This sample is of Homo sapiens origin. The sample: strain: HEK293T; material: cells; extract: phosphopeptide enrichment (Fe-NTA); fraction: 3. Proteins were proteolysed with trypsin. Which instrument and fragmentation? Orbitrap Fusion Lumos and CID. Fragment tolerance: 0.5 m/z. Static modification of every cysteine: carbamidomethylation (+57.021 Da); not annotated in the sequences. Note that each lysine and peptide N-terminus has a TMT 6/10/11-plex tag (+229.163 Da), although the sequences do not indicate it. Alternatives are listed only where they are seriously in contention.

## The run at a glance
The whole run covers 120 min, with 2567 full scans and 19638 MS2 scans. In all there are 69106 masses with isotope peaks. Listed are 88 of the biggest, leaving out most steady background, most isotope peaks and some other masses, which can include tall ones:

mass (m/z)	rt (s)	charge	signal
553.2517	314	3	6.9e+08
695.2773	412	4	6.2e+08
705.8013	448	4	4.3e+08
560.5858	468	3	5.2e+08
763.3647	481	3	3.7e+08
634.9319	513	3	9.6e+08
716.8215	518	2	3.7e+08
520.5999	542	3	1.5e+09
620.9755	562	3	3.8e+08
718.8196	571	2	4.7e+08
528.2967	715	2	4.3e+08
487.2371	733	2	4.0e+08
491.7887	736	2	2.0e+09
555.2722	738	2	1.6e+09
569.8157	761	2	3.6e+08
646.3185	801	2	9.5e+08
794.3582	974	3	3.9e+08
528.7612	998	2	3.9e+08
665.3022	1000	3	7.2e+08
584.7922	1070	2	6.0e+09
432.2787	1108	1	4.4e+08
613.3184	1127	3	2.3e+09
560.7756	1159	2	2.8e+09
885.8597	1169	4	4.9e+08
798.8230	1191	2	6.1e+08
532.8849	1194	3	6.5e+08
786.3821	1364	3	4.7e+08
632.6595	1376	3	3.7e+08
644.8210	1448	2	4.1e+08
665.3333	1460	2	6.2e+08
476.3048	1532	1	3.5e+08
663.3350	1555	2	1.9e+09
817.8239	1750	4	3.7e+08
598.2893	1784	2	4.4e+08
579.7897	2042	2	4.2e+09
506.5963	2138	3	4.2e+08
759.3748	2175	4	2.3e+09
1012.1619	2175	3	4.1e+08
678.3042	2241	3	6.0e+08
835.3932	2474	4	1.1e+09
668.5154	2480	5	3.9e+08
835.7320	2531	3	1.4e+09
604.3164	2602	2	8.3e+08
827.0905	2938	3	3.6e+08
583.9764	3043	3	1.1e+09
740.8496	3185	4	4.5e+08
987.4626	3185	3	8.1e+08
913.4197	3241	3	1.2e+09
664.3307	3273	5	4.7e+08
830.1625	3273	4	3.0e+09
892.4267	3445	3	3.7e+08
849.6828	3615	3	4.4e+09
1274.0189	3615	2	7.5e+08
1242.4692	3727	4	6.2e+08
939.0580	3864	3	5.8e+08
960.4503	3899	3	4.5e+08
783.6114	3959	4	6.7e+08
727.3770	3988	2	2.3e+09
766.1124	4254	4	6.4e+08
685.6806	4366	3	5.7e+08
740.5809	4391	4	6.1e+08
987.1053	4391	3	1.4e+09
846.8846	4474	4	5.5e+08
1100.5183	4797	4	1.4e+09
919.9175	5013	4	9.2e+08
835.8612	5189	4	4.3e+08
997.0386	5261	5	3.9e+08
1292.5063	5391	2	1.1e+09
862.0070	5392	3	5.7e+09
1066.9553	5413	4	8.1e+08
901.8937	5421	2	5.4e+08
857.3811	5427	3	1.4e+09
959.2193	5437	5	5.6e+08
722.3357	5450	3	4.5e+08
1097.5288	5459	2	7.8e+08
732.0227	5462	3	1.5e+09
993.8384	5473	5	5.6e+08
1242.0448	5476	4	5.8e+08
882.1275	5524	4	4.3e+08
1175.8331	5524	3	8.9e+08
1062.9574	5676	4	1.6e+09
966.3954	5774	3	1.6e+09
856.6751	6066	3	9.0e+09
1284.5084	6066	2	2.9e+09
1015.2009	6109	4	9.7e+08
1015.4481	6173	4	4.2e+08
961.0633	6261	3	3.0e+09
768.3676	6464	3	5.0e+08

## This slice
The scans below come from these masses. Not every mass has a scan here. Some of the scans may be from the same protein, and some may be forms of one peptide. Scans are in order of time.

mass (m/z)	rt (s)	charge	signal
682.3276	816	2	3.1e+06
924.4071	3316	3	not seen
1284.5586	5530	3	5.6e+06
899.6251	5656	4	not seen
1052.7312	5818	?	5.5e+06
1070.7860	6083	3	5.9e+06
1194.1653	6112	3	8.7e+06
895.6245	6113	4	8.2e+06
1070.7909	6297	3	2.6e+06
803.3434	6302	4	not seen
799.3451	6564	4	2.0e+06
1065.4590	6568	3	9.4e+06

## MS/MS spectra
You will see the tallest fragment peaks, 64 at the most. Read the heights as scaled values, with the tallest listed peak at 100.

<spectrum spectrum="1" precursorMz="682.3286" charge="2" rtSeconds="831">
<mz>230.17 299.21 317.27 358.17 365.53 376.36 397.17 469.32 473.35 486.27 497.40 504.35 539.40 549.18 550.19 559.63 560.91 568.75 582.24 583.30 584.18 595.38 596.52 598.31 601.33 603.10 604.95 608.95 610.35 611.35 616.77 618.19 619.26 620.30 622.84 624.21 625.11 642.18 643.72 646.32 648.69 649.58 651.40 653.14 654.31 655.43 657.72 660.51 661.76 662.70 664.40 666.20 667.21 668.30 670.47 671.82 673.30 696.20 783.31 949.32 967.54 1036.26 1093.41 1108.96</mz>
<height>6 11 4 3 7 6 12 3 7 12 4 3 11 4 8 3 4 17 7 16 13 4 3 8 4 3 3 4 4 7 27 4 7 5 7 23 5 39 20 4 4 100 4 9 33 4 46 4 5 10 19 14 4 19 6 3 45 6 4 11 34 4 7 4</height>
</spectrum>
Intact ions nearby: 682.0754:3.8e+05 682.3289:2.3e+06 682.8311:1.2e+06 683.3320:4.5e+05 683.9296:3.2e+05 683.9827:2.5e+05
What it could be: {"S(+79.97)PSDEYK": 0.98}
Matched peaks:
376.36 → y1
397.17 → b1
539.40 → y2
598.31 → b4-H3PO4
651.40 → y3-NH3
668.30 → y3
673.30 → prec-H2O 2+
696.20 → b4
783.31 → y4
967.54 → y6

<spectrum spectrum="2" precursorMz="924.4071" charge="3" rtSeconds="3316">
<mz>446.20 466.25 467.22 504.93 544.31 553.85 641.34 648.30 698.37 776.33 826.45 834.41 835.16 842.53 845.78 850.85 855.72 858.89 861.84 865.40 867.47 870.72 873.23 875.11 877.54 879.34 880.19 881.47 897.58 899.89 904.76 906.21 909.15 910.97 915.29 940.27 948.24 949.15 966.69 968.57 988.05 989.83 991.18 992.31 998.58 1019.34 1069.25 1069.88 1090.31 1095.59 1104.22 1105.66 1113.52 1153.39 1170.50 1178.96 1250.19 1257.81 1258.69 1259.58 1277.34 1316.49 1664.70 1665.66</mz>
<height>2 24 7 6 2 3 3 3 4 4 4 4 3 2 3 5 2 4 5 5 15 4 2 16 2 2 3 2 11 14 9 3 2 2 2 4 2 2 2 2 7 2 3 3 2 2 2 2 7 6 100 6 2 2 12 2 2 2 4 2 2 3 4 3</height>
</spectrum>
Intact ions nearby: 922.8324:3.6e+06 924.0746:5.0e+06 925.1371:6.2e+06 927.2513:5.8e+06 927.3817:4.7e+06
What it could be: {"SENSEDGAAWMQEPGRYS(+79.97)PPPR via the M+1 peak": 0.99}
Matched peaks:
446.20 → b2
466.25 → y4
467.22 → y4 isotope
504.93 → y9-H3PO4 2+
553.85 → y9 2+
698.37 → y6-H3PO4
776.33 → b5
867.47 → y14-H2O 2+
988.05 → b16 2+
992.31 → y8-NH3
1019.34 → b8
1090.31 → b9
1104.22 → b18-H3PO4 2+
1664.70 → b13
1665.66 → b13 isotope

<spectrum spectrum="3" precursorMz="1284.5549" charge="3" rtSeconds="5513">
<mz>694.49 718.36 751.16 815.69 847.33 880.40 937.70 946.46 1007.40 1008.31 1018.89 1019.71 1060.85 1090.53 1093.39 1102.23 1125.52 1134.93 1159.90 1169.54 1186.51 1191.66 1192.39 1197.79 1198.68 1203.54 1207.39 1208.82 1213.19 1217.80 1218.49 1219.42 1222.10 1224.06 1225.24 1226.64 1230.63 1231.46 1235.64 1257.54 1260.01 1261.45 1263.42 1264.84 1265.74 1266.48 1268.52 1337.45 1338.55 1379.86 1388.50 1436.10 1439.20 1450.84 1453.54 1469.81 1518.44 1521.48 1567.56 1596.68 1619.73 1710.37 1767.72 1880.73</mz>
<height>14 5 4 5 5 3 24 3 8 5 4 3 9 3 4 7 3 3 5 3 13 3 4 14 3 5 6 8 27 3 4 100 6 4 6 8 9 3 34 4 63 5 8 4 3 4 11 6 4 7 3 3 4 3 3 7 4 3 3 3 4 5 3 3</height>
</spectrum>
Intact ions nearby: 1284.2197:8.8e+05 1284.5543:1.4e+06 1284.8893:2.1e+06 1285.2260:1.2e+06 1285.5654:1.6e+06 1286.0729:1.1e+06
What it could be: {"VREPGEVEFDIEEDYT(+79.97)T(+79.97)DEDM(+15.99)VEGVEGK via the M+1 peak": 0.85, "VREPGEVEFDIEEDY(+79.97)T(+79.97)TDEDM(+15.99)VEGVEGK via the M+1 peak": 0.10, "VREPGEVEFDIEEDY(+79.97)TT(+79.97)DEDM(+15.99)VEGVEGK via the M+1 peak": 0.05}
Matched peaks under the best match:
694.49 → b10 2+ or b4-NH3
718.36 → y5
847.33 → y6
937.70 → b14 2+
946.46 → y7
1018.89 → b15 2+
1060.85 → b16-H3PO4 2+
1093.39 → y8
1125.52 → b8
1257.54 → b18 2+

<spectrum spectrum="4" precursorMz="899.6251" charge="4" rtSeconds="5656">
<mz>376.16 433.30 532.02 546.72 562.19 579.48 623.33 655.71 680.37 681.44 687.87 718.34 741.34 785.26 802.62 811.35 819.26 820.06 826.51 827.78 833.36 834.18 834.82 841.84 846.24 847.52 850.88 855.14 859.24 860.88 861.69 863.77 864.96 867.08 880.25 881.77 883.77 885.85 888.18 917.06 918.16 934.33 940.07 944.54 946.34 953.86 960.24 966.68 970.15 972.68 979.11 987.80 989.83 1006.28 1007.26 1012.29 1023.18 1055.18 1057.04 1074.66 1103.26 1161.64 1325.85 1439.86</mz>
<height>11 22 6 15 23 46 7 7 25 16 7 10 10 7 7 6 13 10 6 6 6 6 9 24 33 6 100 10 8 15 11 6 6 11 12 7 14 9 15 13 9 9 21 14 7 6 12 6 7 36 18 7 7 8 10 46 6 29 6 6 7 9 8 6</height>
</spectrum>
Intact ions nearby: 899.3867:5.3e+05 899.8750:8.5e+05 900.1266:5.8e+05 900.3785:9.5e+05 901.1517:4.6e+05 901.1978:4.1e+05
What it could be: {"EPGEVEFDIEEDYT(+79.97)T(+79.97)DEDM(+15.99)VEGVEGK": 0.40, "EPGEVEFDIEEDY(+79.97)T(+79.97)TDEDM(+15.99)VEGVEGK": 0.25, "EPGEVEFDIEEDY(+79.97)TT(+79.97)DEDM(+15.99)VEGVEGK": 0.25}
Matched peaks under the best match:
376.16 → y1
433.30 → y2
562.19 → y3
718.34 → y5
741.34 → b5
847.52 → y6
946.34 → y7
972.68 → b14-H2O 2+

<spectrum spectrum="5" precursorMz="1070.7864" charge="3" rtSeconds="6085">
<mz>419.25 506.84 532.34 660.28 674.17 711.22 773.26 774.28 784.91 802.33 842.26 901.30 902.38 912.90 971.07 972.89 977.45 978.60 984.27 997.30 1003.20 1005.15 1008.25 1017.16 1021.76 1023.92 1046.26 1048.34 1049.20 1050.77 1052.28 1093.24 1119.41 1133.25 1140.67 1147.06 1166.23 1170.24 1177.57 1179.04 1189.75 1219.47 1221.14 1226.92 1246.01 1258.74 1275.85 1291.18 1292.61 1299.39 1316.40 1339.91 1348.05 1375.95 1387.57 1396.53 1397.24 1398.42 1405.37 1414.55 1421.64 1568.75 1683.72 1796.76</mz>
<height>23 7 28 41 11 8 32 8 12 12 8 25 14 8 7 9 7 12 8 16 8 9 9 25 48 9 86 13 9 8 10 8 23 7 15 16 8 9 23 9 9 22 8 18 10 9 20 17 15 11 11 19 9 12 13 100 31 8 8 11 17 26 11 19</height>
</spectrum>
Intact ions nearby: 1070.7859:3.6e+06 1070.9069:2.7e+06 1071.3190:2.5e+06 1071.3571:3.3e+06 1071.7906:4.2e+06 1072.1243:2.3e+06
What it could be: {"LMAEQVM(+15.99)EDEFDLDS(+79.97)DDELQIDER": 0.95}
Matched peaks:
419.25 → y3
532.34 → y4
660.28 → y5
674.17 → b4
711.22 → b10 2+
773.26 → y6
774.28 → y6 isotope
802.33 → b5
842.26 → b12 2+
901.30 → b6
1048.34 → b7 or b16-H3PO4 2+
1177.57 → b8
1219.47 → b18 2+
1226.92 → b19-H3PO4 2+
1275.85 → b19 2+
1291.18 → b20-H3PO4 2+
1292.61 → b9
1299.39 → y10
1316.40 → y11-H3PO4
1339.91 → b20 2+
1348.05 → b21-H3PO4 2+
1387.57 → b21-H2O 2+
1396.53 → b21 2+
1405.37 → b22-H3PO4 2+
1414.55 → y11
1421.64 → b10
1568.75 → b11
1683.72 → b12
1796.76 → b13

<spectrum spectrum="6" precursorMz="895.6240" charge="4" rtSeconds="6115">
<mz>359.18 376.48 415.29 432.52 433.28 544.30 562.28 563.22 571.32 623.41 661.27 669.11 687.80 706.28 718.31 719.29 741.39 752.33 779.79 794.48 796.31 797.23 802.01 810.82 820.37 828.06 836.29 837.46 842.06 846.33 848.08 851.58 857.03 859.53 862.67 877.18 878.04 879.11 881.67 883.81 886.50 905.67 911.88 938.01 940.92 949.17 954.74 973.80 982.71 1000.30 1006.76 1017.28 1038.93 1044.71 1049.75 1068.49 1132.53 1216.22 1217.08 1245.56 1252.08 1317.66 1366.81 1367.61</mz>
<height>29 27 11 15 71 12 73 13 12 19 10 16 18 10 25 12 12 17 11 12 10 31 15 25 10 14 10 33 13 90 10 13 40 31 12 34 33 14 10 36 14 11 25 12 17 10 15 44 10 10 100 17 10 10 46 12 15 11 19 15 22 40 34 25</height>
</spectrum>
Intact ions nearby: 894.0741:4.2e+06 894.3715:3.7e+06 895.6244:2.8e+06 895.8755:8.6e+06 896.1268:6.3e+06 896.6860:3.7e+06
What it could be: {"EPGEVEFDIEEDYT(+79.97)T(+79.97)DEDMVEGVEGK": 0.35, "EPGEVEFDIEEDY(+79.97)TT(+79.97)DEDMVEGVEGK": 0.25, "EPGEVEFDIEEDY(+79.97)T(+79.97)TDEDMVEGVEGK": 0.25}
Matched peaks under the best match:
359.18 → b1
415.29 → y2-H2O
433.28 → y2
544.30 → y3-H2O
562.28 → y3
563.22 → y3 isotope
661.27 → y4 or y10 2+
718.31 → y5
719.29 → y5 isotope
741.39 → b5
1038.93 → y15 2+
1132.53 → b8
1245.56 → b9
1252.08 → b18 2+
1317.66 → b19 2+
1366.81 → b20 2+

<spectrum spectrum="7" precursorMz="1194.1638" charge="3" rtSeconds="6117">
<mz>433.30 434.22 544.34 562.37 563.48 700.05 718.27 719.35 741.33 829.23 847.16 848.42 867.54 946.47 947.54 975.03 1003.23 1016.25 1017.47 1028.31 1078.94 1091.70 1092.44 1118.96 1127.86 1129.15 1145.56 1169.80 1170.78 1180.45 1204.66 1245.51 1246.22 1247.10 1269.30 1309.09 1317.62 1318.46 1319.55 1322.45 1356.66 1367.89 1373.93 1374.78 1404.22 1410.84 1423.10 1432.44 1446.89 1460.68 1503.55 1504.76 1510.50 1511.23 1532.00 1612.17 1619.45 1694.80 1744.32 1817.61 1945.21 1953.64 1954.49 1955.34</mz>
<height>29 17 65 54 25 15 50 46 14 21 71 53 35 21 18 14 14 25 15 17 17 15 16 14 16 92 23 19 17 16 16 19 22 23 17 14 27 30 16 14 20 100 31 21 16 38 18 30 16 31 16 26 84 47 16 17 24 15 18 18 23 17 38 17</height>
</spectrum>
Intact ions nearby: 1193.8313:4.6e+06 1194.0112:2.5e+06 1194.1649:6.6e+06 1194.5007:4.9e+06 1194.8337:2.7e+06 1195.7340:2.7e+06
What it could be: {"EPGEVEFDIEEDYT(+79.97)T(+79.97)DEDMVEGVEGK via the M+1 peak": 0.50, "EPGEVEFDIEEDY(+79.97)TT(+79.97)DEDMVEGVEGK via the M+1 peak": 0.20, "EPGEVEFDIEEDY(+79.97)T(+79.97)TDEDMVEGVEGK via the M+1 peak": 0.20}
Matched peaks under the best match:
433.30 → y2
562.37 → y3
563.48 → y3 isotope
718.27 → y5
741.33 → b5
847.16 → y6
946.47 → y7
1118.96 → y17-H3PO4 2+
1145.56 → b17-H3PO4 2+
1245.51 → b9
1317.62 → b19 2+
1318.46 → b20-H3PO4 2+
1356.66 → b10-H2O
1410.84 → b22-H3PO4 2+ or y21-H2O 2+
1503.55 → b11

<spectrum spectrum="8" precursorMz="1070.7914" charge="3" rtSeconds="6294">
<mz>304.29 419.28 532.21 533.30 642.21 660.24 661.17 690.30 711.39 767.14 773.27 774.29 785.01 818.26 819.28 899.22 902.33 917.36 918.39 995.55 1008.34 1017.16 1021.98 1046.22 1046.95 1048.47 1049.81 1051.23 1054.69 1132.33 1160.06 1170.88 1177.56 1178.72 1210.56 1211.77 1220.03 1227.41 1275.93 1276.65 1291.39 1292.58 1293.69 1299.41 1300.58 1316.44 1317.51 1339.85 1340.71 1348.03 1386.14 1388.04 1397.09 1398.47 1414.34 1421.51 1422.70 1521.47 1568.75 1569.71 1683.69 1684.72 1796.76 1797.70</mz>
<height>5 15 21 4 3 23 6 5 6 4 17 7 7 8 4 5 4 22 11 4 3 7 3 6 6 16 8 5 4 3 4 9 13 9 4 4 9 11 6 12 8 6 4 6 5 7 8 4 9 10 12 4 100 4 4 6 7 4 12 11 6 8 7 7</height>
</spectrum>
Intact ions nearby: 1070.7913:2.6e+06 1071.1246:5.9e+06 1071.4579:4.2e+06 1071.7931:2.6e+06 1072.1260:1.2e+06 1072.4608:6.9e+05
The same precursor as scan 5, but 3 min later. A modification may sit on another residue here, which would move the fragments between the two sites. Recurring here: scan 5's b13, b19 2+, y3, y4, y5, y6, y10 and y11.
What it could be: {"LM(+15.99)AEQVMEDEFDLDS(+79.97)DDELQIDER": 0.99}
Matched peaks:
304.29 → y2
419.28 → y3
532.21 → y4
642.21 → y5-H2O
660.24 → y5
661.17 → y5 isotope
690.30 → b4
773.27 → y6
774.29 → y6 isotope
818.26 → b5
819.28 → b5 isotope
902.33 → y7
917.36 → b6
918.39 → b6 isotope
1008.34 → y16-H2O 2+
1048.47 → b7 or b16-H3PO4 2+
1132.33 → y9
1170.88 → b18-H3PO4 2+
1177.56 → b8
1178.72 → b8 isotope
1210.56 → b18-H2O 2+
1227.41 → b19-H3PO4 2+
1275.93 → b19 2+
1299.41 → y10
1300.58 → y10 isotope
1348.03 → b21-H3PO4 2+
1414.34 → y11
1421.51 → b10
1568.75 → b11
1569.71 → b11 isotope
1683.69 → b12
1796.76 → b13
1797.70 → b13 isotope

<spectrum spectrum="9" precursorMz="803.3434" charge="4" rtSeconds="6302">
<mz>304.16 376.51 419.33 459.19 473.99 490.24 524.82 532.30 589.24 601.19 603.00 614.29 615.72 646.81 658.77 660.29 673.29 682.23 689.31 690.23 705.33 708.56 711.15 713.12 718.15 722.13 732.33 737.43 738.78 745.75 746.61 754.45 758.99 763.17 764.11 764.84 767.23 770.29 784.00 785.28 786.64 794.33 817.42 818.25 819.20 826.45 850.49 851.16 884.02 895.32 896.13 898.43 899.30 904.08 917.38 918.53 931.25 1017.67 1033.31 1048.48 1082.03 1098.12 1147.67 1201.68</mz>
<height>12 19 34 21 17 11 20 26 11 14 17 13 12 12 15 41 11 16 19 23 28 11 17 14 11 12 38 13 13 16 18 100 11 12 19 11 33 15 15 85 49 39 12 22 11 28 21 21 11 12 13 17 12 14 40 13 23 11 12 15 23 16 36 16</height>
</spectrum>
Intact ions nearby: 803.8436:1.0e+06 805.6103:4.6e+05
Same neutral mass as scan 5, in a different charge state, but 4 min later. A modification may sit on another residue here, which would move the fragments between the two sites. Recurring here: scan 5's y3, y4 and y5.
What it could be: {"LM(+15.99)AEQVMEDEFDLDS(+79.97)DDELQIDER": 0.99}
Matched peaks:
304.16 → y2
419.33 → y3
490.24 → b2
532.30 → y4
660.29 → y5
690.23 → b4
764.11 → y12 2+
818.25 → b5
819.20 → b5 isotope
895.32 → y14 2+
917.38 → b6
918.53 → b6 isotope
1017.67 → y16 2+ or y8
1048.48 → b7 or b16-H3PO4 2+
1082.03 → y17 2+
1147.67 → y18 2+

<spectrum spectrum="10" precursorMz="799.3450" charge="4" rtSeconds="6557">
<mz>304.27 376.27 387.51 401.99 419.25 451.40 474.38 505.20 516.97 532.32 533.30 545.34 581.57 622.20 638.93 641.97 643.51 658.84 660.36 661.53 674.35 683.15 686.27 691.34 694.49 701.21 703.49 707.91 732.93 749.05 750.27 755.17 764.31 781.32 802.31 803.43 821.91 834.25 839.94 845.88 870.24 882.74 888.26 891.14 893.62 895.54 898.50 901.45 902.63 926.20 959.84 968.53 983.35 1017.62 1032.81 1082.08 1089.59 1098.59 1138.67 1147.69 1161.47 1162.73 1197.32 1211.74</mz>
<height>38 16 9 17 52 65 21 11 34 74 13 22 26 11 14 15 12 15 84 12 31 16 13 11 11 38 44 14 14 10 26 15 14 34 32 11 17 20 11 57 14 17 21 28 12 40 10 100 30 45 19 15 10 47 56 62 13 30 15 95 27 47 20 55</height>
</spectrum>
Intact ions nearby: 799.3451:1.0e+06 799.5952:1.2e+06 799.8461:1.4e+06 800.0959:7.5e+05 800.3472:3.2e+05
Against scan 5, this peptide measures about 15.99 Da lighter. The peaks in common include scan 5's b4, b5, b6, y3, y4 and y5. Moved by the same mass, divided by the ion's charge: scan 5's b8 to 1161.47, b18 2+ to 1211.74.
What it could be: {"LMAEQVMEDEFDLDS(+79.97)DDELQIDER": 0.99}
Matched peaks:
304.27 → y2
387.51 → y6 2+
419.25 → y3
474.38 → b2
532.32 → y4
533.30 → y4 isotope
545.34 → b3
660.36 → y5
661.53 → y5 isotope
674.35 → b4
707.91 → y11 2+
764.31 → y12 2+
802.31 → b5
803.43 → b5 isotope
821.91 → y13 2+
891.14 → b13 2+
895.54 → y14 2+
901.45 → b6
959.84 → y15 2+
968.53 → y16-H3PO4 2+
983.35 → b15-H3PO4 2+
1017.62 → y8 or y16 2+
1082.08 → y17 2+
1089.59 → b16 2+
1147.69 → y18 2+
1161.47 → b8
1162.73 → b18-H3PO4 2+
1197.32 → y19 2+
1211.74 → b18 2+

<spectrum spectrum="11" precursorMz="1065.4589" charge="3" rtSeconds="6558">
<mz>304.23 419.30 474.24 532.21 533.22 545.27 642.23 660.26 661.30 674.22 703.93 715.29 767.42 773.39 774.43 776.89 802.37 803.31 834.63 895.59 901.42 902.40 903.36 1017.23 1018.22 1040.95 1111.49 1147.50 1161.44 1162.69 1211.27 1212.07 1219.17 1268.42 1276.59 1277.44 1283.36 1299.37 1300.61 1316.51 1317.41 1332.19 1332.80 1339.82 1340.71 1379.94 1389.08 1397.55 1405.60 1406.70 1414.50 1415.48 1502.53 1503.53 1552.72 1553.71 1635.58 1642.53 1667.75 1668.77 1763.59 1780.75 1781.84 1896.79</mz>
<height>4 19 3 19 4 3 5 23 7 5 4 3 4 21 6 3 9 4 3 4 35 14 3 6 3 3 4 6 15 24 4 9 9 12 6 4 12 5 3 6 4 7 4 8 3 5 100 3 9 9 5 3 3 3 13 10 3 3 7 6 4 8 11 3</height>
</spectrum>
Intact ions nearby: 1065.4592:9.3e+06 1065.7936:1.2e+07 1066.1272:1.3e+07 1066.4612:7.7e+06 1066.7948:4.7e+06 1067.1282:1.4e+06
Same neutral mass as scan 10, at another charge and at about the same time. The peaks in common include that scan's b5, b6, b8, y2, y3, y4, y5 and y14 2+.
What it could be: {"LMAEQVMEDEFDLDS(+79.97)DDELQIDER": 0.99}
Matched peaks:
304.23 → y2
419.30 → y3
474.24 → b2
532.21 → y4
533.22 → y4 isotope
545.27 → b3
642.23 → y5-H2O
660.26 → y5
661.30 → y5 isotope
674.22 → b4
715.29 → y12-H3PO4 2+
773.39 → y6
802.37 → b5
803.31 → b5 isotope
895.59 → y14 2+
901.42 → b6
902.40 → y7
903.36 → y7 isotope
1040.95 → b16-H3PO4 2+
1161.44 → b8
1162.69 → b18-H3PO4 2+
1219.17 → b19-H3PO4 2+
1268.42 → b19 2+
1276.59 → b9
1277.44 → b9 isotope
1283.36 → b20-H3PO4 2+
1299.37 → y10
1316.51 → y11-H3PO4
1317.41 → y11-H3PO4 isotope
1332.19 → b20 2+
1339.82 → b21-H3PO4 2+
1389.08 → b21 2+
1405.60 → b10
1406.70 → b10 isotope
1414.50 → y11
1415.48 → y11 isotope
1552.72 → b11
1553.71 → b11 isotope
1642.53 → y13
1667.75 → b12
1668.77 → b12 isotope
1780.75 → b13
1781.84 → b13 isotope

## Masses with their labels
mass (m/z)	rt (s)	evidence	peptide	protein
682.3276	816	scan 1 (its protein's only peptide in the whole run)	S(+79.97)PSDEYK	MRTO4 (rests on one peptide)
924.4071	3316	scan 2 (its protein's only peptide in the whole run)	SENSEDGAAWMQEPGRYS(+79.97)PPPR via the M+1 peak	MSX2 (rests on one peptide)
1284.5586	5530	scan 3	VREPGEVEFDIEEDYT(+79.97)T(+79.97)DEDM(+15.99)VEGVEGK via the M+1 peak (site uncertain)	PHF8
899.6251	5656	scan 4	EPGEVEFDIEEDYT(+79.97)T(+79.97)DEDM(+15.99)VEGVEGK (site uncertain)	PHF8
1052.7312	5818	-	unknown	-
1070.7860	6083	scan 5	LMAEQVM(+15.99)EDEFDLDS(+79.97)DDELQIDER	PHF8
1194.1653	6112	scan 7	EPGEVEFDIEEDYT(+79.97)T(+79.97)DEDMVEGVEGK via the M+1 peak (site uncertain)	PHF8
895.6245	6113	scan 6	EPGEVEFDIEEDYT(+79.97)T(+79.97)DEDMVEGVEGK (site uncertain)	PHF8
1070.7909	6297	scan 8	LM(+15.99)AEQVMEDEFDLDS(+79.97)DDELQIDER	PHF8
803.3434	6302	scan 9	LM(+15.99)AEQVMEDEFDLDS(+79.97)DDELQIDER	PHF8
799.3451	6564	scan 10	LMAEQVMEDEFDLDS(+79.97)DDELQIDER	PHF8
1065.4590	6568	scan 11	LMAEQVMEDEFDLDS(+79.97)DDELQIDER	PHF8

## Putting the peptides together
- Scans 3, 4, 5, 6, 7, 8, 9, 10 and 11: 3 peptides of Histone lysine demethylase PHF8 (PHF8, Q9UPP1). These scans cover residues 637-660 and 690-717 of its 1060 residues.